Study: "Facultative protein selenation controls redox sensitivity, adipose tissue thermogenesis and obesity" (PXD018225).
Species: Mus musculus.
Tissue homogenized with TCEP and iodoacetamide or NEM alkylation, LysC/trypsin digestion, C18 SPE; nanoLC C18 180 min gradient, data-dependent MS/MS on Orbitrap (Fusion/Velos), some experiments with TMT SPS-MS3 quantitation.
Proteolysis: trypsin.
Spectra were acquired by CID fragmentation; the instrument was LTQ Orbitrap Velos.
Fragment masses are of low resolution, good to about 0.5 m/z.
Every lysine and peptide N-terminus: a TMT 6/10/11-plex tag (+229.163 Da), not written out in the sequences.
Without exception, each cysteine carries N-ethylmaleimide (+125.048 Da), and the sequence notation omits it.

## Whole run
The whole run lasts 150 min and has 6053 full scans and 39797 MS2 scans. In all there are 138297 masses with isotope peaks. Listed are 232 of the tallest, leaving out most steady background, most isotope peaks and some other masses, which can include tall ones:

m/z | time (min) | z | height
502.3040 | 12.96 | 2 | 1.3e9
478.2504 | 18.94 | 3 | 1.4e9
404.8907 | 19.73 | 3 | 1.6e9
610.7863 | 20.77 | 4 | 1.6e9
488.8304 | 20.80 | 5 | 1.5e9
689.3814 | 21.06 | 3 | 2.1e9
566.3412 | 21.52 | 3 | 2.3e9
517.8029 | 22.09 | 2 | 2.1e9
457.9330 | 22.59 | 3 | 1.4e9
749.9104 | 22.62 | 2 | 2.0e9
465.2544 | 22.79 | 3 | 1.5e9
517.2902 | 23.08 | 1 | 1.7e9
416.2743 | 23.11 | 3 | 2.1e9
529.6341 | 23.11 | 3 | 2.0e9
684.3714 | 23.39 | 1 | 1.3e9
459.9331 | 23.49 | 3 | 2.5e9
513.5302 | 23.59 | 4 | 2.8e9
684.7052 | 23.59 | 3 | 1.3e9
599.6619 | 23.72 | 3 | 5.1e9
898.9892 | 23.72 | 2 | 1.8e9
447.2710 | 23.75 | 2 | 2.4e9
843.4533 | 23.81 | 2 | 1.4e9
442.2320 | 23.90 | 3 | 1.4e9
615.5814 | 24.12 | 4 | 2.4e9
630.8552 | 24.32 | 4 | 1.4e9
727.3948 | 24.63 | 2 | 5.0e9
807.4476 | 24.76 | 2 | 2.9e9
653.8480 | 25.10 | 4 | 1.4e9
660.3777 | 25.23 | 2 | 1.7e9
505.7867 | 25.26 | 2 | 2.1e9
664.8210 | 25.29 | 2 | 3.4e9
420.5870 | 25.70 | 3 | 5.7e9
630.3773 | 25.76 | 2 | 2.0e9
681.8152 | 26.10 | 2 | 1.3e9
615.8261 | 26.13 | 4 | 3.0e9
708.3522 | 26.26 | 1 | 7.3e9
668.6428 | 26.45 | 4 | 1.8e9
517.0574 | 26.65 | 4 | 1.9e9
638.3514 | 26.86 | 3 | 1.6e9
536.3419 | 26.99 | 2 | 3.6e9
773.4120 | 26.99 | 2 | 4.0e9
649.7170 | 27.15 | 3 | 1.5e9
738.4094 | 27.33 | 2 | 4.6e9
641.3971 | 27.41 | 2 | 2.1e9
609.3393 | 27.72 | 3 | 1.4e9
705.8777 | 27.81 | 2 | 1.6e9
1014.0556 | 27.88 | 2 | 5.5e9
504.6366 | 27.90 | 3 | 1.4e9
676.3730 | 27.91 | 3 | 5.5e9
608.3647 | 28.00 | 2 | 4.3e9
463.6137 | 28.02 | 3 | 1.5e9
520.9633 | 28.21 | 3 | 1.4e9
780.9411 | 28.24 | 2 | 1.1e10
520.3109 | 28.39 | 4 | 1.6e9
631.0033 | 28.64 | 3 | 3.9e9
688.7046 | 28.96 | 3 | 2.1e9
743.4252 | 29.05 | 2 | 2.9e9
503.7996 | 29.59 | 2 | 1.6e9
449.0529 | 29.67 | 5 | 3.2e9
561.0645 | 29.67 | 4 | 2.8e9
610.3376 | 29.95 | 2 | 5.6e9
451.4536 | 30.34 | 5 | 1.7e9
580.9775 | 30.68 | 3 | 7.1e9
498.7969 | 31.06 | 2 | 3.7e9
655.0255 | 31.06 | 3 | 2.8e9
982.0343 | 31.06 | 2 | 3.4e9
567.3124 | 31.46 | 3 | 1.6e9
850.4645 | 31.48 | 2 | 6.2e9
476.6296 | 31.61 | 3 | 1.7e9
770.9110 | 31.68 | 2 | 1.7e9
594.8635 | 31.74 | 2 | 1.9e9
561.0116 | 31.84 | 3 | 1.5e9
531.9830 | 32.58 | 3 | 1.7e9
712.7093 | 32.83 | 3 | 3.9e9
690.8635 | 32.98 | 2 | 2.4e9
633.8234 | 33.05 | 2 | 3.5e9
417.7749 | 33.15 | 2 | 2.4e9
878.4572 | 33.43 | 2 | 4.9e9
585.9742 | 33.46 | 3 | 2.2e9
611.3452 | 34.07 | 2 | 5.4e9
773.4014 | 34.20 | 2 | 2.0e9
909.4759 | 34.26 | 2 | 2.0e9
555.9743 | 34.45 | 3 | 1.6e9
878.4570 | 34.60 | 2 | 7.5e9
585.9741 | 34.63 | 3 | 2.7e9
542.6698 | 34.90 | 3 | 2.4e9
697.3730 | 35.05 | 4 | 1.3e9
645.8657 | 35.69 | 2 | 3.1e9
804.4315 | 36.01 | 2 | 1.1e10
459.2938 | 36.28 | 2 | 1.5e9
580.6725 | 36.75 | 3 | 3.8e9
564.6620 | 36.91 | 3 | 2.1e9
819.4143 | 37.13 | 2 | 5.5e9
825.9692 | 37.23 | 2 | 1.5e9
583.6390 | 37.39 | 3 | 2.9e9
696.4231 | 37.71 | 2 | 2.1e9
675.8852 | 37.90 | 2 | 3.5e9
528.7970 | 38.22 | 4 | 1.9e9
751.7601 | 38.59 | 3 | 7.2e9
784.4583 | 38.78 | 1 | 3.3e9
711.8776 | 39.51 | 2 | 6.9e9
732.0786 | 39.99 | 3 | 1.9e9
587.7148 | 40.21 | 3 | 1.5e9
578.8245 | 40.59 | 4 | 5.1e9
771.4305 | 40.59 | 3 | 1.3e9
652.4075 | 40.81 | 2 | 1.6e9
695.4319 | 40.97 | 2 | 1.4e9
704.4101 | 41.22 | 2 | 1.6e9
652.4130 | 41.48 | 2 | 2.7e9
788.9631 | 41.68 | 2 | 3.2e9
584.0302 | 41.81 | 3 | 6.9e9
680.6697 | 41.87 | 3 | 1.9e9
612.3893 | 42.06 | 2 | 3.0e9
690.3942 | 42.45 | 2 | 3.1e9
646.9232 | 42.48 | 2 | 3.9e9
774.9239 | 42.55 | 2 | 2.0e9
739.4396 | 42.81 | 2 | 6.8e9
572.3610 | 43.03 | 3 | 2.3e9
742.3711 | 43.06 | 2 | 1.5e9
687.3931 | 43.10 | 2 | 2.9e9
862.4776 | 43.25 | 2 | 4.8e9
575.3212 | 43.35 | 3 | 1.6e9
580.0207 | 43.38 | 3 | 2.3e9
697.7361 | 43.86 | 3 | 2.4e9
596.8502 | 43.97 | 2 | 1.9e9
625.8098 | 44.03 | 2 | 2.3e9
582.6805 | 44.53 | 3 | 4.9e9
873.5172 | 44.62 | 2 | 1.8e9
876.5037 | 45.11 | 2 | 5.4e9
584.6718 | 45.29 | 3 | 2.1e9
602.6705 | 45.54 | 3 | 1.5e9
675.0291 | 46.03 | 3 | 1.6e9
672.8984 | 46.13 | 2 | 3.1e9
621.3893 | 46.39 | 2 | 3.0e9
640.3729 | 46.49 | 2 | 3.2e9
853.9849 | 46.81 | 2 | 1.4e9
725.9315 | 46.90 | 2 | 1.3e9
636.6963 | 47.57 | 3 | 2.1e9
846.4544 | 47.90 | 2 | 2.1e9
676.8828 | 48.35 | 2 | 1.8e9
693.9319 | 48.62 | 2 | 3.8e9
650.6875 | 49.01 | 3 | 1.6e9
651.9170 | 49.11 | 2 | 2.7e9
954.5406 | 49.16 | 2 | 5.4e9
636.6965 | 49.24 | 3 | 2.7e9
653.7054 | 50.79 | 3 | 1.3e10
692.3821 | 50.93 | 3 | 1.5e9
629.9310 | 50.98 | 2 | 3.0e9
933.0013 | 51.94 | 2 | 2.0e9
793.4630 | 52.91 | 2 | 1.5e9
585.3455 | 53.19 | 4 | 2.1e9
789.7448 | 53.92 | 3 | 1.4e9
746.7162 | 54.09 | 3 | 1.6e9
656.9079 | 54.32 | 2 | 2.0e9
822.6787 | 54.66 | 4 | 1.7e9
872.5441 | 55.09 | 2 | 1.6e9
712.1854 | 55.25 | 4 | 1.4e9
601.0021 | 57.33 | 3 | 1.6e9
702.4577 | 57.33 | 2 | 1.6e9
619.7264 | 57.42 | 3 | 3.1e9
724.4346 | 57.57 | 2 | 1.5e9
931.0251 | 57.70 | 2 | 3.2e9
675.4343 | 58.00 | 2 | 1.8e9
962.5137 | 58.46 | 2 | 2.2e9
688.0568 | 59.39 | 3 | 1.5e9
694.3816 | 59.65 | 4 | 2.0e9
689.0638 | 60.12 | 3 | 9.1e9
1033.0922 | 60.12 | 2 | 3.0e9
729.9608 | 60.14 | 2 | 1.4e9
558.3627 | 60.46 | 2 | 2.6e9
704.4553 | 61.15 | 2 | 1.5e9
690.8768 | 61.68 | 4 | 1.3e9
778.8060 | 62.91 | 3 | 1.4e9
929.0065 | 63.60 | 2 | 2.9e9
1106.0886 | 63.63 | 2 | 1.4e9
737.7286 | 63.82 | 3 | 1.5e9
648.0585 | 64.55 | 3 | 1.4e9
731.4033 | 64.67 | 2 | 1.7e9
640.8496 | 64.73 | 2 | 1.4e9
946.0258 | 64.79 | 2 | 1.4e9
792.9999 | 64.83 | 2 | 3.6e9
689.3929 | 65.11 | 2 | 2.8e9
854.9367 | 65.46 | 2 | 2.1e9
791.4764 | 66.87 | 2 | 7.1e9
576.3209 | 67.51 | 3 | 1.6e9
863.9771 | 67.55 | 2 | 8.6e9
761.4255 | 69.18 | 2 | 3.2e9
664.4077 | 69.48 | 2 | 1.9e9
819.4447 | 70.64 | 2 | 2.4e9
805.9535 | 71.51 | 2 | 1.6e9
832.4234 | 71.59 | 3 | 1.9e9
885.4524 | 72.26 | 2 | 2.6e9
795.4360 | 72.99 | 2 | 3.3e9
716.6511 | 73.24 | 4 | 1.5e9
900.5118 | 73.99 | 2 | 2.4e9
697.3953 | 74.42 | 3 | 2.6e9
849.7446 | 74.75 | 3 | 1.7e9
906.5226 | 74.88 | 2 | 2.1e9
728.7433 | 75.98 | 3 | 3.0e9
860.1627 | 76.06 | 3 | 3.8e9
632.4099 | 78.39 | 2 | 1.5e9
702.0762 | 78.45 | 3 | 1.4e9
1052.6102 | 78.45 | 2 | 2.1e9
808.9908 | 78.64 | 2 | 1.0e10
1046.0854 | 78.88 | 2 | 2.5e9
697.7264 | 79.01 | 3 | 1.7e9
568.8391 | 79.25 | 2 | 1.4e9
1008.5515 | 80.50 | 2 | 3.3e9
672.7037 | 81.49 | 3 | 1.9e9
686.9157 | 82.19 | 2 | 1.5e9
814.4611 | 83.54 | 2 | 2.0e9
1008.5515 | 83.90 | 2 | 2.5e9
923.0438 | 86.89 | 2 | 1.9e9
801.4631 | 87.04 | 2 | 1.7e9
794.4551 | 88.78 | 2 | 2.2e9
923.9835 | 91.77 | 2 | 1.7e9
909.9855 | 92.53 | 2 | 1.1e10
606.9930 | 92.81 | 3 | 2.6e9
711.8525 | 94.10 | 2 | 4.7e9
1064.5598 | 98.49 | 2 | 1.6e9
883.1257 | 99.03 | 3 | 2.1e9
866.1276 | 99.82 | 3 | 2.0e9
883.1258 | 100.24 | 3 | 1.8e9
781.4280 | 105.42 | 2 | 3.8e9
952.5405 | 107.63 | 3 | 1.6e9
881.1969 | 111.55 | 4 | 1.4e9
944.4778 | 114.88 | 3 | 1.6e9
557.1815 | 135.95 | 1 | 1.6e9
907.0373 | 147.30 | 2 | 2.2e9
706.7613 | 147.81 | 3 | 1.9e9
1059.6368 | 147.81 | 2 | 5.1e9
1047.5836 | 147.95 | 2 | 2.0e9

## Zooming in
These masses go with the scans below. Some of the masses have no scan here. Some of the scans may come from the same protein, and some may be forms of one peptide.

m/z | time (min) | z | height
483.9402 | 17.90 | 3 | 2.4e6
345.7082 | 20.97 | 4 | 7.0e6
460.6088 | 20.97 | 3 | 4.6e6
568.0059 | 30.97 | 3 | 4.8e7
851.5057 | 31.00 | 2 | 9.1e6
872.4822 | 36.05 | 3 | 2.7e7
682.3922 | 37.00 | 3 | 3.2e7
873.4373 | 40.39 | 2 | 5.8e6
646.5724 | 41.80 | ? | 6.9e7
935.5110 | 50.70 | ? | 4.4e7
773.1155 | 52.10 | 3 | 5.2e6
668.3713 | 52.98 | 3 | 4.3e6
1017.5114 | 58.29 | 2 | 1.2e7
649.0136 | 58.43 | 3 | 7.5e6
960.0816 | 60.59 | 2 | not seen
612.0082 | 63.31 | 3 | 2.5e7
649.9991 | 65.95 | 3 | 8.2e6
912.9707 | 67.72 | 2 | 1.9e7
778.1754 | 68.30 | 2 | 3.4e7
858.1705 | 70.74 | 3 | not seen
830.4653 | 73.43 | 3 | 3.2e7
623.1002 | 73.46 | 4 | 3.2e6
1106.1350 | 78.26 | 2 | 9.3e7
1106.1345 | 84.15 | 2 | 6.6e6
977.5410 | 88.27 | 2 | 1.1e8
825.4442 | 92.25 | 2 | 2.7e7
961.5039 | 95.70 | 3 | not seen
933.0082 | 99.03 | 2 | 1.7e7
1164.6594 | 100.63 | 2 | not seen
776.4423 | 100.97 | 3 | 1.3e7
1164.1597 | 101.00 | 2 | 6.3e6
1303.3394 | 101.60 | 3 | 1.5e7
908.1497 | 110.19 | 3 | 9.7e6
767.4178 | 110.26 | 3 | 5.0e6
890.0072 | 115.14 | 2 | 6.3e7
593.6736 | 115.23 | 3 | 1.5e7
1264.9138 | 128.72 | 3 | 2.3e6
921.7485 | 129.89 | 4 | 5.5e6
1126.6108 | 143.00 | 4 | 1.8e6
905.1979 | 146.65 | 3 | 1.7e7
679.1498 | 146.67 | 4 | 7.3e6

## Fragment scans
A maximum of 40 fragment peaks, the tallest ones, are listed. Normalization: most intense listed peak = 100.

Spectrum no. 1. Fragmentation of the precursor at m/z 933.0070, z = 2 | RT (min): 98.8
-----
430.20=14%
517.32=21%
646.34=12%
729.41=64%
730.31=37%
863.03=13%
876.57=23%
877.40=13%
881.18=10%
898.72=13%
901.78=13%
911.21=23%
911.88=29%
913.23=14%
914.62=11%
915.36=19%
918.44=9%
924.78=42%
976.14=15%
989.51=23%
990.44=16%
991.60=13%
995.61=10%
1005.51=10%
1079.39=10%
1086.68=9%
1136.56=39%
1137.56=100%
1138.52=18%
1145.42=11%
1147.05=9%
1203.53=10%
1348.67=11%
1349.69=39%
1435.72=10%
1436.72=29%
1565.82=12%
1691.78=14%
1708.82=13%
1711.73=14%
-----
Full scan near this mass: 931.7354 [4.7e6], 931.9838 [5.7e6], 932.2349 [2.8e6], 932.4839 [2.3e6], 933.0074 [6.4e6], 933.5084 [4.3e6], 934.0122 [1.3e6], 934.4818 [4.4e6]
Assignments:
m/z 430.20: b2+
m/z 517.32: b3+
m/z 729.41: y6+ or b5+
m/z 876.57: b6+
m/z 877.40: b6+ 13C
m/z 924.78: precursor-NH3++
m/z 989.51: y8+
m/z 990.44: y8+ 13C
m/z 1136.56: y9+ or b8+
m/z 1348.67: y11+
m/z 1435.72: y12+
m/z 1436.72: a11+
Best candidate: AESPDFPYLNTLLR - high

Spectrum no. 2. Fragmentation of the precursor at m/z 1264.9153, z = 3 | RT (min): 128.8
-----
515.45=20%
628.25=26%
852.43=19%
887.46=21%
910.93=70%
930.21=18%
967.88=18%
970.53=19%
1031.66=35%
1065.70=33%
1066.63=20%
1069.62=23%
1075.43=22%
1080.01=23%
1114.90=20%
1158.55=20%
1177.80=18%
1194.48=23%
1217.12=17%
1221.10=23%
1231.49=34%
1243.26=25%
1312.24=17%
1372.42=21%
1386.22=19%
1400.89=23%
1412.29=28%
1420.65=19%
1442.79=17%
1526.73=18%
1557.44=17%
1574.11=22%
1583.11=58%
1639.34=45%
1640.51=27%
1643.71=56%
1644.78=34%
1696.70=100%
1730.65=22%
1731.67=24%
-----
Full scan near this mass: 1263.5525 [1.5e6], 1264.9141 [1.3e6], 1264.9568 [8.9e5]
Assignments:
m/z 628.25: y5+
m/z 910.93: b13++
m/z 930.21: y16++
m/z 1031.66: b15++
m/z 1065.70: b16-H2O++
m/z 1075.43: b16++
m/z 1114.90: b17-NH3++ or b17-H2O++
m/z 1158.55: y20++
m/z 1231.49: y10+
m/z 1412.29: b22++
m/z 1574.11: b25-NH3++ or b25-H2O++
m/z 1583.11: b25++
m/z 1639.34: b26++
m/z 1643.71: y14+
m/z 1644.78: y14+ 13C
m/z 1696.70: b27++
m/z 1730.65: y15+
m/z 1731.67: y15+ 13C
Best candidate: HDDSSDSFCEIDDIQSPDAEYVDLLLNPER picked at isotope +1 - moderate; or HDDSSDSFCEIDDIQ[Deamidated]SPDAEYVDLLLNPER - very low
A deamidated peptide is hard to tell from a heavier isotope of the unmodified one.

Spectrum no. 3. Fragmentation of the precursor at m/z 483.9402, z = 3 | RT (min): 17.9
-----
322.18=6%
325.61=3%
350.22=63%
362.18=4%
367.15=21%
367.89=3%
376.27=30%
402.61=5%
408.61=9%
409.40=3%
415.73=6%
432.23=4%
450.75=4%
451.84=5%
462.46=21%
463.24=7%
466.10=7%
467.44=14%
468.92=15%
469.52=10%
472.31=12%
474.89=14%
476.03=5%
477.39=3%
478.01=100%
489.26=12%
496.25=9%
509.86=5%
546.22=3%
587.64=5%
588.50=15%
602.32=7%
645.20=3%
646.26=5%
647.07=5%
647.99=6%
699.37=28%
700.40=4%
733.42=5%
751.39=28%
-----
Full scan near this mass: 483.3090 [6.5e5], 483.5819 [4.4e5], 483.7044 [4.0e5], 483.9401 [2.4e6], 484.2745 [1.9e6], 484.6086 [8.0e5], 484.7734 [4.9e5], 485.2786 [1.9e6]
Assignments:
m/z 325.61: b4++
m/z 350.22: y7++
m/z 367.15: b1+
m/z 376.27: b5++
m/z 432.23: y4+
m/z 468.92: y10-H2O++
m/z 472.31: b7-H2O++ or y5-NH3+
m/z 489.26: y5+
m/z 496.25: b2+
m/z 509.86: b8++
m/z 602.32: y6+
m/z 699.37: y7+
m/z 700.40: y7+ 13C
m/z 733.42: b5-H2O+
m/z 751.39: b5+
Best candidate: HEPGTPLGGTVR - very high

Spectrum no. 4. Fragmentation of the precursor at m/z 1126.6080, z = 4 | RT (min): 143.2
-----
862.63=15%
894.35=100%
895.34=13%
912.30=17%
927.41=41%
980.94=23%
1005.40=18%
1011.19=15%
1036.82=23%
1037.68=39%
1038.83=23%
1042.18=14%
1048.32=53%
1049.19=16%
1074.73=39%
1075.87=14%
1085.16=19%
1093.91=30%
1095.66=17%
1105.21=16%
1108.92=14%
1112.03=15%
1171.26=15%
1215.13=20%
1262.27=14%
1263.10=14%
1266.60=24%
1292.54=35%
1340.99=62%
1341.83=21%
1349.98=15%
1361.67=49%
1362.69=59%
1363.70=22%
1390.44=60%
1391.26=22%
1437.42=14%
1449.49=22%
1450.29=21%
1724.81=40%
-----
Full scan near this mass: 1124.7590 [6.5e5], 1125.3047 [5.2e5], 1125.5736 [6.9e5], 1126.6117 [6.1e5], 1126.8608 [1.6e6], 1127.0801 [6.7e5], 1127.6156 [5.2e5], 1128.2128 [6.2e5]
Assignments:
m/z 862.63: y15++
m/z 894.35: b20+++
m/z 912.30: y16++
m/z 927.41: b21+++
m/z 1005.40: b23+++
m/z 1048.32: b24+++
m/z 1215.13: b18++
m/z 1340.99: b20++
m/z 1361.67: y12+
m/z 1390.44: b21++
Best candidate: NLGDVGEKETETEVLLLEHDVPHQPFSQAVLSFLPR picked at isotope +1 - very low; or NLGDVGEKETETEVLLLEHDVPHQ[Deamidated]PFSQAVLSFLPR - very low; or NLGDVGEKETETEVLLLEHDVPHQPFSQ[Deamidated]AVLSFLPR - very low

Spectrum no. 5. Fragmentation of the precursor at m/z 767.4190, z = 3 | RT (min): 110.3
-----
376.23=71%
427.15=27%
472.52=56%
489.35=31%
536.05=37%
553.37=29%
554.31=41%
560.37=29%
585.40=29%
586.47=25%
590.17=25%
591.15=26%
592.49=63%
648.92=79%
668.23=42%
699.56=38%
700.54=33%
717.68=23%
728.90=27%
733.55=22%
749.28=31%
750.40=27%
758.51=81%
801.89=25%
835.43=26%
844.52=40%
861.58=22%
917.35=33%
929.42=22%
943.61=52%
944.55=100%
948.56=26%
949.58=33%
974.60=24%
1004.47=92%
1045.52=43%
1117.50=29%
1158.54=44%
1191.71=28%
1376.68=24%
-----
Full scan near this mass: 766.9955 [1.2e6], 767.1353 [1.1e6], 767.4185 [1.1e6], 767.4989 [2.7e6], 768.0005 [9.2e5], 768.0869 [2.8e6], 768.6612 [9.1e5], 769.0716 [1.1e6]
Assignments:
m/z 536.05: b7++
m/z 585.40: y4-H2O+
m/z 592.49: b8++
m/z 648.92: b9++
m/z 728.90: y12++
m/z 844.52: b5+
m/z 917.35: y7+
m/z 1004.47: y8+
m/z 1117.50: y9+
Best candidate: RIDMVPELLSSNLCSLR - high

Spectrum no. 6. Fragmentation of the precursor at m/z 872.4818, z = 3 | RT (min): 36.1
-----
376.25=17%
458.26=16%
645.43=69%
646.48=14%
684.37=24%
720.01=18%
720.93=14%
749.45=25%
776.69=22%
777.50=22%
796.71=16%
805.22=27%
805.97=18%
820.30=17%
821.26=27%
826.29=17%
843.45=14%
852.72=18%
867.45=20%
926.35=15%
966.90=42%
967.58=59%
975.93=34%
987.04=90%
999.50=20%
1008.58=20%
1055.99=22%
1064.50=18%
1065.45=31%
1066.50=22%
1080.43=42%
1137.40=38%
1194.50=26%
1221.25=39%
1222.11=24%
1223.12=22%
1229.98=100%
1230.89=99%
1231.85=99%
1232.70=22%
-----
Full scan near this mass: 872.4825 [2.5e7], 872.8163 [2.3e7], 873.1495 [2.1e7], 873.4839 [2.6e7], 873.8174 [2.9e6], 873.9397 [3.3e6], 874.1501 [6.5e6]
Assignments:
m/z 376.25: y1+
m/z 458.26: b2+
m/z 684.37: b4+
m/z 720.01: b8++
m/z 776.69: b9++
m/z 805.22: b10++
m/z 966.90: y12++
m/z 967.58: b6+
m/z 1064.50: y7+
Best candidate: NNPEPWNKLGPNEQYK - high

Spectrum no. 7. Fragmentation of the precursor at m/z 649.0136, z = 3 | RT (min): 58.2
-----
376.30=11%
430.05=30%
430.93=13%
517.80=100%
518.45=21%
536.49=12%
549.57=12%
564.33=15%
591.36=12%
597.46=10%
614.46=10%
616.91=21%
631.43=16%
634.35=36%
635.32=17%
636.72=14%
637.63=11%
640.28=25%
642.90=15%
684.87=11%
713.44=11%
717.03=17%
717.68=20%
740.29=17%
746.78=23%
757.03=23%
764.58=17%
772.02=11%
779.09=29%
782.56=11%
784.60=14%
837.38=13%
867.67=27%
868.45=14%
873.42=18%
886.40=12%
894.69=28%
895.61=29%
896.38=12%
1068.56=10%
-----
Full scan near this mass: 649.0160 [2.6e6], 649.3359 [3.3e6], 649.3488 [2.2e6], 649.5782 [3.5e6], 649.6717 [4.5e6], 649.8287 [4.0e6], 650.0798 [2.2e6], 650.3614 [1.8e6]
Assignments:
m/z 517.80: y13-H2O+++
m/z 614.46: y5+
m/z 837.38: b12++
m/z 873.42: b5+
m/z 886.40: b13++
Best candidate: FMYTTPFTLEGRPR - high

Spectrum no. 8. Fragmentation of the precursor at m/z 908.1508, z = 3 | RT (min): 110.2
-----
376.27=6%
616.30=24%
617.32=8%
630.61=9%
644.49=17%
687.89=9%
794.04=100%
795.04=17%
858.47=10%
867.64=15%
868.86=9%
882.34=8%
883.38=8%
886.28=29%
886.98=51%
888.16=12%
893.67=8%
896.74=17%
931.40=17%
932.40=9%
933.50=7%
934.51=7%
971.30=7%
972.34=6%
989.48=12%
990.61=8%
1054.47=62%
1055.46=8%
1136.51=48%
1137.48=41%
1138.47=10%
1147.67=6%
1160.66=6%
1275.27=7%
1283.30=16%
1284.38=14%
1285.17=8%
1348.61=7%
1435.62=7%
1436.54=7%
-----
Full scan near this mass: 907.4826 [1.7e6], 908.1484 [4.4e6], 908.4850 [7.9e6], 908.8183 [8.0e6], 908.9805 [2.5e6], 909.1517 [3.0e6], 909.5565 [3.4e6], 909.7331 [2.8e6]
Compared with scan 1, this peptide measures about 857.43 Da heavier. The peaks in common include scan 1's y8+, y11+ and y12+.
Assignments:
m/z 616.30: y5+ or b4+
m/z 644.49: b10++
m/z 687.89: b11++
m/z 794.04: b13++
m/z 858.47: b14-H2O++
m/z 867.64: b14++
m/z 896.74: y15++
m/z 931.40: b7+
m/z 932.40: b7+ 13C
m/z 989.48: y8+
m/z 990.61: y8+ 13C
m/z 1054.47: y18++ or b17++
m/z 1136.51: y9+
m/z 1137.48: y9+ 13C
m/z 1348.61: y11+
m/z 1435.62: y12+
m/z 1436.54: y12+ 13C
Best candidate: SLADSLDRAESPDFPYLNTLLR - high

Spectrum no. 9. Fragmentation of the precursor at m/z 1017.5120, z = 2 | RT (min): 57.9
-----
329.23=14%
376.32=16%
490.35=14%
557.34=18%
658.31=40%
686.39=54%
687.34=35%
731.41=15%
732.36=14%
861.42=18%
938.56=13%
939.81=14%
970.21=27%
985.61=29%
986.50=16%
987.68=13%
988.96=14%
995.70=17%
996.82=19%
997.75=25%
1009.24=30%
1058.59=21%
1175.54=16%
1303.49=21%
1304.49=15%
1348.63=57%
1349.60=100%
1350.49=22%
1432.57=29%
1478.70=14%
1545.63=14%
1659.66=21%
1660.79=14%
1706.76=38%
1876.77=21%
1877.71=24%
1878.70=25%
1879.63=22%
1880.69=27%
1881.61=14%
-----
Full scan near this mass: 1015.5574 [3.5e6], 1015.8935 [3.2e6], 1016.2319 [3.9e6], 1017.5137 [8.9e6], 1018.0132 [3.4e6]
Assignments:
m/z 329.23: b1+
m/z 376.32: y1+
m/z 490.35: y2+
m/z 557.34: b2+
m/z 658.31: a3+
m/z 686.39: b3+
m/z 731.41: y4+
m/z 1303.49: b7+
m/z 1304.49: b7+ 13C
m/z 1348.63: y8+
Best candidate: VCEPCYEQLNK - very high

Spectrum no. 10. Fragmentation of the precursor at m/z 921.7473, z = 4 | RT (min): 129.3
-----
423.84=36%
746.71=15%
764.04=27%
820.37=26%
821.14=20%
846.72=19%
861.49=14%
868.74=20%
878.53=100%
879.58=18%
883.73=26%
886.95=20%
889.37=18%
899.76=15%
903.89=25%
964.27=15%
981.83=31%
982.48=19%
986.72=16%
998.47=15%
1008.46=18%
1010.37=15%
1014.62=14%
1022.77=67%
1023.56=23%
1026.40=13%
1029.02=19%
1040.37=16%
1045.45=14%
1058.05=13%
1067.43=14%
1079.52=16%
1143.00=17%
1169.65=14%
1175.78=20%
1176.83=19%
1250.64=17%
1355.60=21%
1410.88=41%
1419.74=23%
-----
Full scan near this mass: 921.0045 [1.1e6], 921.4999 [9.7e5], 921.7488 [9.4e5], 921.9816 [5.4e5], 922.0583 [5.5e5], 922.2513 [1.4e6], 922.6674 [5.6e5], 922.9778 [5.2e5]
Assignments:
m/z 423.84: b4++
m/z 764.04: b9++
m/z 820.37: b10++
m/z 903.89: y22+++
m/z 1022.77: y17++
m/z 1079.52: y18++
m/z 1355.60: y22++
Best candidate: SKGDQPLCNIPIENILAVERLEEESFR picked at isotope +1 - low; or SKGDQPLCNIPIEN[Deamidated]ILAVERLEEESFR - very low
A deamidated peptide is hard to tell from a heavier isotope of the unmodified one.

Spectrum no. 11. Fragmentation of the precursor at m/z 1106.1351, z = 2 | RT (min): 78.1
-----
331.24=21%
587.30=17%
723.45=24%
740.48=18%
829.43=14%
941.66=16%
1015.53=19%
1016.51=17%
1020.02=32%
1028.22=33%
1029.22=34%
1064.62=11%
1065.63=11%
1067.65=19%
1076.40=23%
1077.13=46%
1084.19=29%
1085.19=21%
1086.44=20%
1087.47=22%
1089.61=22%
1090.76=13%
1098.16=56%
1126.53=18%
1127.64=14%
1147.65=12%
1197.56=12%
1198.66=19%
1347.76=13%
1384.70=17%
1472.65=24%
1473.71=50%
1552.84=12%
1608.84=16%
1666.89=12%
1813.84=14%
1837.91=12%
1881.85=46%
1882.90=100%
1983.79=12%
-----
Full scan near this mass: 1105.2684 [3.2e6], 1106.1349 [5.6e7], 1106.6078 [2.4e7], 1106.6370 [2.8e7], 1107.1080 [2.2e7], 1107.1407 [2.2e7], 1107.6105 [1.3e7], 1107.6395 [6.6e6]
Assignments:
m/z 331.24: y3+
m/z 1065.63: b8+
Best candidate: GIFNGFSITLKEDGVR - low

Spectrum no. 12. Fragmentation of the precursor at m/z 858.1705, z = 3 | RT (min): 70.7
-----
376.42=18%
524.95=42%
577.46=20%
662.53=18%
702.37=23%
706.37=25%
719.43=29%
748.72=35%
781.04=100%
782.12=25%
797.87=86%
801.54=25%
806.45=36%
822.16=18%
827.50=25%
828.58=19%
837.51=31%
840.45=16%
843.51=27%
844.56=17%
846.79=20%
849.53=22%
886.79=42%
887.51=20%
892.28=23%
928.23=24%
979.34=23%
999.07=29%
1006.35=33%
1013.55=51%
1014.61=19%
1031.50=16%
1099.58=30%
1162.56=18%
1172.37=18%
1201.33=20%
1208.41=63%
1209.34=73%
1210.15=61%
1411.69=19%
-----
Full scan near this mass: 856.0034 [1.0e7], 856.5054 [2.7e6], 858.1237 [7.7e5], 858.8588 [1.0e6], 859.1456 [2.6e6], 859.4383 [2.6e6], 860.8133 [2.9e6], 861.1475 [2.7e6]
Assignments:
m/z 376.42: y1+
m/z 524.95: y4++
m/z 702.37: b2+
m/z 748.72: y8++
m/z 806.45: y9++
m/z 849.53: b3+
m/z 1006.35: b11++
m/z 1099.58: b12++
Best candidate: KDFINFVSDKEWK - very low; or NQGSLRLVLNSRLWAQMK - very low
The evidence is split between these peptides.

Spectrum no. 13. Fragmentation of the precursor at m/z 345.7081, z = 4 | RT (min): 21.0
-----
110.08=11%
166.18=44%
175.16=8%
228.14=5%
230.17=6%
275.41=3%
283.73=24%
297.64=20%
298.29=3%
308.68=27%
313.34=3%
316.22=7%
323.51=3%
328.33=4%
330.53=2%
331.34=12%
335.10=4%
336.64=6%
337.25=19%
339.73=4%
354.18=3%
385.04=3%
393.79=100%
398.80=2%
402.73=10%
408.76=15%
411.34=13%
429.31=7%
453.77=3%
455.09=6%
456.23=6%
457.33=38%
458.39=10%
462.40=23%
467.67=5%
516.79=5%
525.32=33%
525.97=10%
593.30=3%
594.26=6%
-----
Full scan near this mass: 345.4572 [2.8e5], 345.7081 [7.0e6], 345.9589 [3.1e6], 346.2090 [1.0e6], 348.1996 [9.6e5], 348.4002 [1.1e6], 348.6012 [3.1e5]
Assignments:
m/z 110.08: imm(H)
m/z 166.18: y2++
m/z 175.16: y1+
m/z 297.64: b3++
m/z 308.68: y7+++
m/z 313.34: y2-H2O+
m/z 316.22: a1+
m/z 331.34: y2+
m/z 337.25: y5++
m/z 393.79: y6++
m/z 411.34: b5++
m/z 457.33: b2+
m/z 458.39: b2+ 13C
m/z 462.40: y7++
m/z 525.32: b7++
Best candidate: NIHLNLDRR - very high

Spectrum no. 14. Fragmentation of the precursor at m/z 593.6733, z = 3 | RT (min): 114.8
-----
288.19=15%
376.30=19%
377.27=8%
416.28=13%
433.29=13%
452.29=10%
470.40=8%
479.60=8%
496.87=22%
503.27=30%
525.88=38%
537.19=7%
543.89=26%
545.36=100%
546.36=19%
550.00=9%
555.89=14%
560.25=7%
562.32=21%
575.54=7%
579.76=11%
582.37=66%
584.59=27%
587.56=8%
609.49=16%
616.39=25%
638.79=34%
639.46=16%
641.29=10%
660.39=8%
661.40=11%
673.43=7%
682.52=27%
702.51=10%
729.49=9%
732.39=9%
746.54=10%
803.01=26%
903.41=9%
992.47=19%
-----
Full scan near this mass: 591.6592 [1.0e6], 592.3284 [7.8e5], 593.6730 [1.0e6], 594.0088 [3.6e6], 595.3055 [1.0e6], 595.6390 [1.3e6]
Assignments:
m/z 288.19: y2+
m/z 416.28: y3+
m/z 452.29: b6++
m/z 503.27: y4+
m/z 525.88: b7++
m/z 560.25: y9++
m/z 582.37: b8++
m/z 616.39: y5+
m/z 638.79: b9++
m/z 660.39: b4+
m/z 673.43: b10-H2O++
m/z 682.52: b10++
m/z 729.49: y6+
m/z 732.39: y12++
m/z 746.54: b11++
m/z 803.01: b12++
m/z 903.41: b6+
Best candidate: SFPVQDFLLSQLR - high

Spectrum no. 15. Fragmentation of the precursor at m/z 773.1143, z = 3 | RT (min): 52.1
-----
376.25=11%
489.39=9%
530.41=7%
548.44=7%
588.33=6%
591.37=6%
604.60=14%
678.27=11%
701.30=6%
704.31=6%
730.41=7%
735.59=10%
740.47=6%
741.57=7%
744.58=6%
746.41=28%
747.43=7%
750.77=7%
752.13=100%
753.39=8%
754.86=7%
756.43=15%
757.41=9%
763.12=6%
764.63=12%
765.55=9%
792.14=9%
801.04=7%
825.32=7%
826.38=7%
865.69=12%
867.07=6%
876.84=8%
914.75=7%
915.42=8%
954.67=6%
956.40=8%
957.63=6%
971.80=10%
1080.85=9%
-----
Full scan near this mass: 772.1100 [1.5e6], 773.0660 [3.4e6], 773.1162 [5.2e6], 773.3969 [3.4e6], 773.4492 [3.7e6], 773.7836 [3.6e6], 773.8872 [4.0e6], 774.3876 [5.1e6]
Assignments:
m/z 376.25: y1+
m/z 489.39: y2+
m/z 588.33: y3+
m/z 604.60: b6++
m/z 678.27: b7++
m/z 735.59: y4+
m/z 792.14: b9++
m/z 865.69: b10++
m/z 971.80: b12++
Best candidate: DKTQYIFNNM[Oxidation]VLK - very high

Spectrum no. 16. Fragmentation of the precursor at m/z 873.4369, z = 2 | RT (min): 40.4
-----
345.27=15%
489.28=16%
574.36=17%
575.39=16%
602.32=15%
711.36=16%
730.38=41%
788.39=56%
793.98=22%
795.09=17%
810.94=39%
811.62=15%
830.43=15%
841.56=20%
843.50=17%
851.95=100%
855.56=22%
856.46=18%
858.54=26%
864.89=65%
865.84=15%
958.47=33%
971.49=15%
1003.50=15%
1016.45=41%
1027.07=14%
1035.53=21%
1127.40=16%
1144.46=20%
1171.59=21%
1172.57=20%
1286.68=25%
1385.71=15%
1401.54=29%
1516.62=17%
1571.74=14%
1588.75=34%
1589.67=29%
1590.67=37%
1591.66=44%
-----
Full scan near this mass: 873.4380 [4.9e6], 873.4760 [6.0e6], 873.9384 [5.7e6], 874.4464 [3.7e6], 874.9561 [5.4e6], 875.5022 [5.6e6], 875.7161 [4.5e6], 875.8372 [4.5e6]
Assignments:
m/z 345.27: b1+
m/z 489.28: b3+
m/z 574.36: a4+
m/z 602.32: b4+
m/z 730.38: b5+
m/z 788.39: y4+
m/z 864.89: precursor-H2O++
m/z 958.47: b6+
m/z 1016.45: y5+
m/z 1127.40: y6-NH3+
m/z 1144.46: y6+
m/z 1401.54: y9+
Best candidate: DGSLQCPSCK - very high

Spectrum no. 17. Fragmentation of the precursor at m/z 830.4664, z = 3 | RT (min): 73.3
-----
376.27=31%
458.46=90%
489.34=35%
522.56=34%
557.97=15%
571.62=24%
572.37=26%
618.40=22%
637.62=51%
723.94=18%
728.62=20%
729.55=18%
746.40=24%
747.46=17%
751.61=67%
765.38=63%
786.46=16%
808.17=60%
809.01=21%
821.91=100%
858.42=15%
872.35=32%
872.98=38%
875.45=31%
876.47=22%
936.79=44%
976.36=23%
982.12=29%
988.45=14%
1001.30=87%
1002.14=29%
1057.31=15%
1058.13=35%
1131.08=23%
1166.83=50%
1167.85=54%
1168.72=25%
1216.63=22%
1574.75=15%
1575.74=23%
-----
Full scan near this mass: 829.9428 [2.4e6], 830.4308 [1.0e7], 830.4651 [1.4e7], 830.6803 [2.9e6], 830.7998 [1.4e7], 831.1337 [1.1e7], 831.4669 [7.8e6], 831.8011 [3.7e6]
Assignments:
m/z 376.27: y1+
m/z 458.46: b4++
m/z 489.34: y2+
m/z 522.56: b5++
m/z 571.62: b6++
m/z 618.40: y3+
m/z 637.62: b7++
m/z 723.94: y9++
m/z 746.40: y4+
m/z 751.61: b8++
m/z 808.17: b9++
m/z 858.42: y5-NH3+
m/z 872.35: b10++
m/z 875.45: y5+
m/z 876.47: y5+ 13C
m/z 936.79: b11++
m/z 988.45: y6+
m/z 1001.30: b12++
m/z 1057.31: b13++
m/z 1216.63: y7+
m/z 1574.75: y10+
Best candidate: NVKDQVMCIEQEIK - very high

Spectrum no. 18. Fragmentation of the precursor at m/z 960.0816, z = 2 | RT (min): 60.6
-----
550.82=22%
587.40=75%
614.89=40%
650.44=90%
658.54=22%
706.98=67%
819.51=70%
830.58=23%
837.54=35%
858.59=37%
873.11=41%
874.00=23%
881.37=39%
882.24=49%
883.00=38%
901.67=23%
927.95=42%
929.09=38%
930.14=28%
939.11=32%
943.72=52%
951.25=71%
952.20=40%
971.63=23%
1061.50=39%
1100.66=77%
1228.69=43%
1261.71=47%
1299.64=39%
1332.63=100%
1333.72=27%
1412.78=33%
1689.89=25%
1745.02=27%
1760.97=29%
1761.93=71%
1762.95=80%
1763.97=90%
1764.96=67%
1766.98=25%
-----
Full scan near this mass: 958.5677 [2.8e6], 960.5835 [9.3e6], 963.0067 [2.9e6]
Assignments:
m/z 550.82: b6++
m/z 587.40: b1+
m/z 614.89: b7++
m/z 650.44: b8++
m/z 658.54: b2+
m/z 706.98: b9++
m/z 819.51: y7+
m/z 830.58: a4+
m/z 837.54: b11++
m/z 858.59: b4+
m/z 873.11: b12++
m/z 951.25: precursor-H2O++
m/z 971.63: b5+
m/z 1061.50: y9+
m/z 1100.66: b6+
m/z 1228.69: b7+
m/z 1261.71: y11+
m/z 1299.64: b8+
m/z 1332.63: y12+
m/z 1333.72: y12+ 13C
m/z 1412.78: b9+
m/z 1745.02: b12+
Best candidate: KASLLEQALFNAR - very high

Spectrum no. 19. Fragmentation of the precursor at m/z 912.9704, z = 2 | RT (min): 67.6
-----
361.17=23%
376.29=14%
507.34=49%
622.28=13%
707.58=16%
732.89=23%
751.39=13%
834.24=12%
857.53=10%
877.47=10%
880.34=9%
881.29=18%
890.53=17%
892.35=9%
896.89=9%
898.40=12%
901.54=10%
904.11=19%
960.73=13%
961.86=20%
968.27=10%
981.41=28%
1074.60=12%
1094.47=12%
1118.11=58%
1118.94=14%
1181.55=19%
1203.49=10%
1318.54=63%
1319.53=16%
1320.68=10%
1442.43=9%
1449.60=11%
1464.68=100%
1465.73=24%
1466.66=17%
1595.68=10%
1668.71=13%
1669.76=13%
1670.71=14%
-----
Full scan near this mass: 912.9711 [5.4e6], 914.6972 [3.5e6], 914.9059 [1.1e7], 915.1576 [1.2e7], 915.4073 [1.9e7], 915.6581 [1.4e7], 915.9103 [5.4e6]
Assignments:
m/z 361.17: b1+
m/z 376.29: y1+
m/z 507.34: y2+
m/z 622.28: y3+
m/z 732.89: y10++
m/z 751.39: y4+
m/z 880.34: y5+
m/z 904.11: precursor-H2O++
m/z 981.41: y6+
m/z 1074.60: b7+
m/z 1094.47: y7+
m/z 1181.55: y8+
m/z 1203.49: b8+
m/z 1318.54: b9+
m/z 1319.53: b9+ 13C
m/z 1449.60: b10+
m/z 1464.68: y10+
m/z 1465.73: y10+ 13C
Best candidate: MPWSITEEDMK - very high

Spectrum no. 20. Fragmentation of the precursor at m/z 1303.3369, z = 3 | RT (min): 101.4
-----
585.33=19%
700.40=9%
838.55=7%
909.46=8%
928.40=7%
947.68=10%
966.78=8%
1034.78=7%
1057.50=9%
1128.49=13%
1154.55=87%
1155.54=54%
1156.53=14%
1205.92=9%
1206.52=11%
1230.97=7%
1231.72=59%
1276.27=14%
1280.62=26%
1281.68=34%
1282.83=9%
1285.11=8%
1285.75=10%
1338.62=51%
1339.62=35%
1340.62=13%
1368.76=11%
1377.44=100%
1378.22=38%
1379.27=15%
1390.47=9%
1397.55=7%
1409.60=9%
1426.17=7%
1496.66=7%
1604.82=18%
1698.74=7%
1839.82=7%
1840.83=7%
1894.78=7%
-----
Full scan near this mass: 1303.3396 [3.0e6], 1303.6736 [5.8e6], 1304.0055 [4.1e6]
Assignments:
m/z 585.33: y5+
m/z 700.40: y6+
m/z 838.55: b6+
m/z 909.46: b7+
m/z 928.40: y8+
m/z 947.68: y18++
m/z 1034.78: y20++
m/z 1057.50: y9+
m/z 1128.49: y10+
m/z 1154.55: b10+
m/z 1155.54: b10+ 13C
m/z 1206.52: b23++
m/z 1280.62: y25++
m/z 1285.75: b25++
m/z 1338.62: y12+
m/z 1339.62: y12+ 13C
m/z 1368.76: y27-H2O++
m/z 1377.44: y27++
m/z 1390.47: b27++
m/z 1409.60: y13+
m/z 1426.17: b28++
m/z 1496.66: y14+
m/z 1604.82: b31++
m/z 1698.74: y16+
m/z 1839.82: b17+
m/z 1840.83: b17+ 13C
m/z 1894.78: y18+
Best candidate: AEPTPLASSAPPAGSLYSSPVN[Deamidated]SSAPLAEDIDPELAR - low; or AEPTPLASSAPPAGSLYSSPVNSSAPLAEDIDPELAR picked at isotope +1 - very low
A deamidated peptide is hard to tell from a heavier isotope of the unmodified one.

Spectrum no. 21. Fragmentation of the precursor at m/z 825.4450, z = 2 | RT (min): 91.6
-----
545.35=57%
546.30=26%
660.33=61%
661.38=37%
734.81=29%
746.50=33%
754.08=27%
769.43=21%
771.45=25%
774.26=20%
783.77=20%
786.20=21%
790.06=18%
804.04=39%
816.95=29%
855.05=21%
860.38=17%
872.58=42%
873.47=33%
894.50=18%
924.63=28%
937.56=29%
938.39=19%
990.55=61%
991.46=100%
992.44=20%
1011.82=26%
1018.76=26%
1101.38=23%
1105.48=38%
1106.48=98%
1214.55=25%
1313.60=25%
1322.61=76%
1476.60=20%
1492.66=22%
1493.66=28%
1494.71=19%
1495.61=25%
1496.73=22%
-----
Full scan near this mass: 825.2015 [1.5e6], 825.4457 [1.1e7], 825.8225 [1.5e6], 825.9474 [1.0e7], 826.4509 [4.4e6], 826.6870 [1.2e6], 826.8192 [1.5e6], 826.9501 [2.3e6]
Assignments:
m/z 545.35: b3+
m/z 546.30: b3+ 13C
m/z 660.33: b4+
m/z 860.38: y6-NH3+
m/z 872.58: b6+
m/z 990.55: y7+
m/z 1105.48: y8+
Best candidate: VTDDLVCLVYR - high

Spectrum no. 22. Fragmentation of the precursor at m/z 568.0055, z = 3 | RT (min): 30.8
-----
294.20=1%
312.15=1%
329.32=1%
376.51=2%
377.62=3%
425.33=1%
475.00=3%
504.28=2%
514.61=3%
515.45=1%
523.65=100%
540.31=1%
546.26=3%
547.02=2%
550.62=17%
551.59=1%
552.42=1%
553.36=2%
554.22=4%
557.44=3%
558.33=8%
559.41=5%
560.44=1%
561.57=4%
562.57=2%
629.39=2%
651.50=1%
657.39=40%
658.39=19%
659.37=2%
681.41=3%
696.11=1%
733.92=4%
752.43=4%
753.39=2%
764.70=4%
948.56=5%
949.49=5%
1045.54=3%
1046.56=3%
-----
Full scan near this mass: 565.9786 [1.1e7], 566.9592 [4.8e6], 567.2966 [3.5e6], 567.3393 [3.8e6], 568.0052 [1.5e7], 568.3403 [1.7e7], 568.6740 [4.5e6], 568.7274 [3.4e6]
Assignments:
m/z 475.00: y8++
m/z 523.65: y9++
m/z 553.36: y4+
m/z 558.33: b4+
m/z 657.39: b5+
m/z 658.39: b5+ 13C
m/z 681.41: y5+
m/z 752.43: y6+
m/z 753.39: y6+ 13C
m/z 764.70: b13++
m/z 948.56: y8+
m/z 1045.54: y9+
Best candidate: TGGIVPPVAQQLHR - very high

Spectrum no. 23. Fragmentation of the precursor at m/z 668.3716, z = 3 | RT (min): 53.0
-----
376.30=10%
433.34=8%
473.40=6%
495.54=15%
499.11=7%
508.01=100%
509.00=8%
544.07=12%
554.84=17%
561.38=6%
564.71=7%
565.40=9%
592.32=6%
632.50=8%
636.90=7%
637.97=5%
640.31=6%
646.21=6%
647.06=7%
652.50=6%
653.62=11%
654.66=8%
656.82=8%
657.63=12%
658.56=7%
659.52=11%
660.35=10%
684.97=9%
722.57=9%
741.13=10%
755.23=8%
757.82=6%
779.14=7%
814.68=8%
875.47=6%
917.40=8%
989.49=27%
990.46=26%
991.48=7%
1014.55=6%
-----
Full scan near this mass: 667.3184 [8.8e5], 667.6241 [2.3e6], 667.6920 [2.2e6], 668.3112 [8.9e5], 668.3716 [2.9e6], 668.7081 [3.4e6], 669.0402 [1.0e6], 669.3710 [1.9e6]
Assignments:
m/z 376.30: y1+
m/z 495.54: b6++
m/z 508.01: y7++
m/z 544.07: b7++
m/z 561.38: y3+
m/z 564.71: y8++
m/z 592.32: b8++
m/z 657.63: b9++
m/z 779.14: b11++
m/z 875.47: b5+
m/z 917.40: y6+
m/z 989.49: b6+
m/z 1014.55: y7+
Best candidate: FHFTINPPMQNAK - very high

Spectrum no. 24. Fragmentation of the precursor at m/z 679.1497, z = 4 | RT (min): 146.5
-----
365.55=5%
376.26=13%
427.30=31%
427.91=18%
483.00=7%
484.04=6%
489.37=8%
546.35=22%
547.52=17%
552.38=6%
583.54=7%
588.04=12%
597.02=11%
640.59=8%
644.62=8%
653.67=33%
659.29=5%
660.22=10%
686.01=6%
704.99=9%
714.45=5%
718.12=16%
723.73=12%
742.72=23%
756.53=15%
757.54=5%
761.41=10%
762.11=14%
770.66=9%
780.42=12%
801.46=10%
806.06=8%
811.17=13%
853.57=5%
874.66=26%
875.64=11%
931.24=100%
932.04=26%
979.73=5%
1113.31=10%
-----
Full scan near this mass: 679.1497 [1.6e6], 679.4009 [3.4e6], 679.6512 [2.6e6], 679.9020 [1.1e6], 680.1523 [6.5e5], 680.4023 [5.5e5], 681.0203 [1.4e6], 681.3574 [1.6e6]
Assignments:
m/z 376.26: y1+
m/z 427.30: y6++
m/z 489.37: y2+
m/z 546.35: y3+
m/z 552.38: y8++
m/z 588.04: y9++
m/z 597.02: b9++
m/z 640.59: b10++
m/z 644.62: y10++
m/z 686.01: y17+++
m/z 704.99: b11-H2O++
m/z 718.12: y11++
m/z 756.53: y5+
m/z 757.54: y5+ 13C
m/z 761.41: y12++ or b12-H2O++
m/z 770.66: b12++
m/z 801.46: b6+
m/z 806.06: b13++
m/z 811.17: y13++
m/z 853.57: y6+
m/z 874.66: b14++
m/z 931.24: b15++
m/z 979.73: b16++
m/z 1113.31: b19++
Best candidate: TISQAAYEVSFLAHIPPLGLK - very high

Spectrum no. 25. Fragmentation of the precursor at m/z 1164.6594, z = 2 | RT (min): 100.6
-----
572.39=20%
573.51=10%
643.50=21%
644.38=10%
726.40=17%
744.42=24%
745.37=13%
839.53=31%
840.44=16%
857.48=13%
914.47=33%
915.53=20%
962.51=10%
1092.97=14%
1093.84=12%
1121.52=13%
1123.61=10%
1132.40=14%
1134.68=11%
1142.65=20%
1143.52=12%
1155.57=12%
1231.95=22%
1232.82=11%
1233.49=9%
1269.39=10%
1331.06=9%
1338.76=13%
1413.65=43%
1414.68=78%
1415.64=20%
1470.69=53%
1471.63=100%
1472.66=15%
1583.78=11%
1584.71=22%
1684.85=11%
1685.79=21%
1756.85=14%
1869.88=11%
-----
Assignments:
m/z 572.39: b4+
m/z 573.51: b4+ 13C
m/z 643.50: b5+
m/z 644.38: b5+ 13C
m/z 726.40: b6-H2O+
m/z 744.42: b6+
m/z 745.37: b6+ 13C
m/z 839.53: b7-H2O+
m/z 840.44: b7-H2O+ 13C
m/z 857.48: b7+
m/z 914.47: b8+
m/z 915.53: b8+ 13C
m/z 1338.76: b12+
m/z 1413.65: y13+
m/z 1470.69: y14+
m/z 1583.78: y15+
m/z 1684.85: y16+
Best candidate: ASALATIGPPTELITSEVTAR picked at isotope +1 - high

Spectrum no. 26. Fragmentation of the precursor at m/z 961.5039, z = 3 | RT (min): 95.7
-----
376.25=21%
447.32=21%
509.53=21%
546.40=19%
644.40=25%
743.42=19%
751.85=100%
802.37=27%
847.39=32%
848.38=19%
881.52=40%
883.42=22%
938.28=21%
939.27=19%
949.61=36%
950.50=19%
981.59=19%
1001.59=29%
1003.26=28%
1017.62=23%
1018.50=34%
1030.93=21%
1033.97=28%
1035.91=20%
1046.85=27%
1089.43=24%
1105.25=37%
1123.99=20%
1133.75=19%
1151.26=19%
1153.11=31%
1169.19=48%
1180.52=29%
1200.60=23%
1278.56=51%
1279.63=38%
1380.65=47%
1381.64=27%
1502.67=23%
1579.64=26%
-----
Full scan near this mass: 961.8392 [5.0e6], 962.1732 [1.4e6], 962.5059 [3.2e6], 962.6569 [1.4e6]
Assignments:
m/z 376.25: y1+
m/z 447.32: y2+
m/z 546.40: y3+
m/z 644.40: y4-NH3+
m/z 751.85: y11++
m/z 802.37: y12++
m/z 847.39: b6+
m/z 848.38: b6+ 13C
m/z 881.52: y6+
m/z 1001.59: b16++
m/z 1017.62: b8+
m/z 1018.50: y7+
m/z 1123.99: y18-NH3++ or y18-H2O++
m/z 1169.19: b19++
m/z 1180.52: b9+
m/z 1380.65: b11+
m/z 1381.64: b11+ 13C
m/z 1502.67: y11+
Best candidate: NFAGEVLGYVTPWNSHGYDVAK - very high

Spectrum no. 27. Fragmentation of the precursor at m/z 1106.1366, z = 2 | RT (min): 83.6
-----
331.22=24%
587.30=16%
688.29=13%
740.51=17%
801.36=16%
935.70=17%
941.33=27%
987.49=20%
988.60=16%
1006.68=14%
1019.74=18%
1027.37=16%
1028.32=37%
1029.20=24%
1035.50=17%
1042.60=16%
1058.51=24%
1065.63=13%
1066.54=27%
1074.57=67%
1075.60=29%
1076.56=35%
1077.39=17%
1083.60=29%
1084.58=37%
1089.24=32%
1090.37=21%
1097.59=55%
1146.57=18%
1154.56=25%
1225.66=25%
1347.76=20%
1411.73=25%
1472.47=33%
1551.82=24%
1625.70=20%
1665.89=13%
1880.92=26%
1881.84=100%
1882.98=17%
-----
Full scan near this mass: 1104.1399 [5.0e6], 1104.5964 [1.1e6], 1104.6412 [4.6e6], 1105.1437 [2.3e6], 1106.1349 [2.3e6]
Assignments:
m/z 331.22: y3+
m/z 935.70: b7-NH3+
m/z 941.33: b13++
m/z 1065.63: b8+
m/z 1097.59: precursor-H2O++
m/z 1146.57: y8+
m/z 1880.92: b13+
Best candidate: GIFNGFSITLKEDGVR - low

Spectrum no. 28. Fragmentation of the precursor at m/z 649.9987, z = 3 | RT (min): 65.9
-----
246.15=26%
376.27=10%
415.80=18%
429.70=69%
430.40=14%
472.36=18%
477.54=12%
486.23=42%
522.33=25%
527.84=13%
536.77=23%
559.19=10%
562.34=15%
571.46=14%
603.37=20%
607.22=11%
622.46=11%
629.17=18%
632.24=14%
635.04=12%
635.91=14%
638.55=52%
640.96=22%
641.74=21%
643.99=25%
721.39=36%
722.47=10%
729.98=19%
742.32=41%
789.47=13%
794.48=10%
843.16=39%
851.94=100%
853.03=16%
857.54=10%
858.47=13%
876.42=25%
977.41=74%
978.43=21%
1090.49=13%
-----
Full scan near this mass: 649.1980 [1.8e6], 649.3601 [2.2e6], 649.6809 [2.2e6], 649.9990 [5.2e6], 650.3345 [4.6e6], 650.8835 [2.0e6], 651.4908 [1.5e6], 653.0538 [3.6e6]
Assignments:
m/z 246.15: y2+
m/z 429.70: b5++
m/z 486.23: b6++
m/z 527.84: b7-H2O++
m/z 536.77: b7++ or y9-H2O++
m/z 571.46: b8-H2O++
m/z 603.37: y5+
m/z 607.22: b3+
m/z 643.99: precursor-H2O+++
m/z 721.39: b4+
m/z 722.47: b4+ 13C
m/z 729.98: b10++
m/z 789.47: y6+
m/z 794.48: b11++
m/z 843.16: b12-H2O++
m/z 851.94: b12++
m/z 858.47: b5+
m/z 876.42: y7+
m/z 977.41: y8+
m/z 978.43: y8+ 13C
m/z 1090.49: y9+
Best candidate: ETFNHLTSWLEDAR - very high

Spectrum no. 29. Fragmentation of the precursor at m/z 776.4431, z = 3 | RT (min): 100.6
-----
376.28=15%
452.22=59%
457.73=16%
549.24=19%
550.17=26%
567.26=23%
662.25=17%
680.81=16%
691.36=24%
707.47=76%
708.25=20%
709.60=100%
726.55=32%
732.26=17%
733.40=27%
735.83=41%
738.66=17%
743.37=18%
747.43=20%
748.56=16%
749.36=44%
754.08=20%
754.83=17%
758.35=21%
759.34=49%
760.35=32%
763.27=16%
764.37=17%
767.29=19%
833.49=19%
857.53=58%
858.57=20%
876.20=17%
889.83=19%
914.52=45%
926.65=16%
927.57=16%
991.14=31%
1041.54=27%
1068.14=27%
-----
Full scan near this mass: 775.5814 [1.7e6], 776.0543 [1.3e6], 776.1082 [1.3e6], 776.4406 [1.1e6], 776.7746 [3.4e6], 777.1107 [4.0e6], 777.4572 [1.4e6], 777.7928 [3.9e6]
Assignments:
m/z 662.25: y6+
m/z 707.47: y13++
m/z 726.55: b13++
m/z 735.83: y14++
m/z 763.27: y7+
m/z 833.49: b15++
m/z 857.53: b7+
m/z 858.57: b7+ 13C
m/z 914.52: b8+
m/z 991.14: b18++
m/z 1041.54: b19++
m/z 1068.14: b20-H2O++
Best candidate: ASALATIGPPTELITSEVTAR - high

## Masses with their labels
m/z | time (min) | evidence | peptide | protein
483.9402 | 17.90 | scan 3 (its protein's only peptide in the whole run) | HEPGTPLGGTVR | Ap5m1 (rests on one peptide)
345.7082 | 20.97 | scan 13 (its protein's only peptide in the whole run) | NIHLNLDRR | Rbm8a (rests on one peptide)
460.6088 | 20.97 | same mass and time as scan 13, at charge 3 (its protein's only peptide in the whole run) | NIHLNLDRR | Rbm8a (rests on one peptide)
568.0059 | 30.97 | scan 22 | TGGIVPPVAQQLHR | Osgepl1
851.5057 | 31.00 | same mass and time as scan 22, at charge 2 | TGGIVPPVAQQLHR | Osgepl1
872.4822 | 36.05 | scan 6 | NNPEPWNKLGPNEQYK | Ndufa4
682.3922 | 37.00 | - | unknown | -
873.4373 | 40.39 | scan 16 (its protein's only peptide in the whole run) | DGSLQCPSCK | Dtx2 (rests on one peptide)
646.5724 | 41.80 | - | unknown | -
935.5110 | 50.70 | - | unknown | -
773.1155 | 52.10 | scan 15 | DKTQYIFNNM[Oxidation]VLK | Man2a1
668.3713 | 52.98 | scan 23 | FHFTINPPMQNAK | Osgepl1
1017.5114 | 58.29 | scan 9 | VCEPCYEQLNK | Hgs
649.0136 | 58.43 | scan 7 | FMYTTPFTLEGRPR | Dock8
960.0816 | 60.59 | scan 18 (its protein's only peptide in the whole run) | KASLLEQALFNAR | Macf1 (rests on one peptide)
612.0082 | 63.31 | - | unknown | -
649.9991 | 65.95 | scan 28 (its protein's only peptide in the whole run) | ETFNHLTSWLEDAR | Rab2b (rests on one peptide)
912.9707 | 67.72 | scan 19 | MPWSITEEDMK | Dis3
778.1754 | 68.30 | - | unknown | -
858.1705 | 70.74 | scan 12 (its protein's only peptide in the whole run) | KDFINFVSDKEWK (only a guess) | Tmx1, if the peptide is right (rests on one peptide)
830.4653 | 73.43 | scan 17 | NVKDQVMCIEQEIK | Stat1
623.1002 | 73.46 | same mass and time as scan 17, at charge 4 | NVKDQVMCIEQEIK | Stat1
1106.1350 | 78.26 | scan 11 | GIFNGFSITLKEDGVR (uncertain) | Slc25a3, if the peptide is right
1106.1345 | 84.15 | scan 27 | GIFNGFSITLKEDGVR (uncertain) | Slc25a3, if the peptide is right
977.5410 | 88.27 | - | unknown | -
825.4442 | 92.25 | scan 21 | VTDDLVCLVYR | Srp9
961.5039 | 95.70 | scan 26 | NFAGEVLGYVTPWNSHGYDVAK | Chid1
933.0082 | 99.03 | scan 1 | AESPDFPYLNTLLR | Dis3
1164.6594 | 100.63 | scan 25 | ASALATIGPPTELITSEVTAR picked at isotope +1 | Col14a1
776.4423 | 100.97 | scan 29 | ASALATIGPPTELITSEVTAR | Col14a1
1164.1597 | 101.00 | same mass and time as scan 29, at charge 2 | ASALATIGPPTELITSEVTAR | Col14a1
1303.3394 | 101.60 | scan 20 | AEPTPLASSAPPAGSLYSSPVN[Deamidated]SSAPLAEDIDPELAR (uncertain) | Hgs, if the peptide is right
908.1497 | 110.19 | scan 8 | SLADSLDRAESPDFPYLNTLLR | Dis3
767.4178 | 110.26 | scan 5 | RIDMVPELLSSNLCSLR | Dis3
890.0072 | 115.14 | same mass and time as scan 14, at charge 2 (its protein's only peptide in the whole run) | SFPVQDFLLSQLR | P3h3 (rests on one peptide)
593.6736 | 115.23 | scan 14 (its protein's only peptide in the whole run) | SFPVQDFLLSQLR | P3h3 (rests on one peptide)
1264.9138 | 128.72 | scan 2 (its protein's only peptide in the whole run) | HDDSSDSFCEIDDIQSPDAEYVDLLLNPER picked at isotope +1 (uncertain) | Ero1a (rests on one peptide)
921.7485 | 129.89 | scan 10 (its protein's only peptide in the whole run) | SKGDQPLCNIPIENILAVERLEEESFR picked at isotope +1 (only a guess) | Rasa3, if the peptide is right (rests on one peptide)
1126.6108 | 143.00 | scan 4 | NLGDVGEKETETEVLLLEHDVPHQPFSQAVLSFLPR picked at isotope +1 (only a guess) | Dis3, if the peptide is right
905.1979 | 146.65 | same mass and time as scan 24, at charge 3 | TISQAAYEVSFLAHIPPLGLK | Man2a1
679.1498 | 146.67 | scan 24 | TISQAAYEVSFLAHIPPLGLK | Man2a1

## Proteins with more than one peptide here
- Scans 1, 5, 8 and 19: 4 peptides of Exosome complex exonuclease RRP44 (Dis3, Q9CSH3). These scans cover residues 455-465, 536-552 and 720-741 of its 958 residues. Scan 4 may belong here too.
- Scans 15 and 24: 2 peptides of Alpha-mannosidase 2 (Man2a1, P27046). These scans cover residues 189-201 and 696-716 of its 1150 residues.
- Scans 22 and 23: 2 peptides of tRNA N6-adenosine threonylcarbamoyltransferase, mitochondrial (Osgepl1, Q6PEB4). These scans cover residues 75-88 and 235-247 of its 414 residues.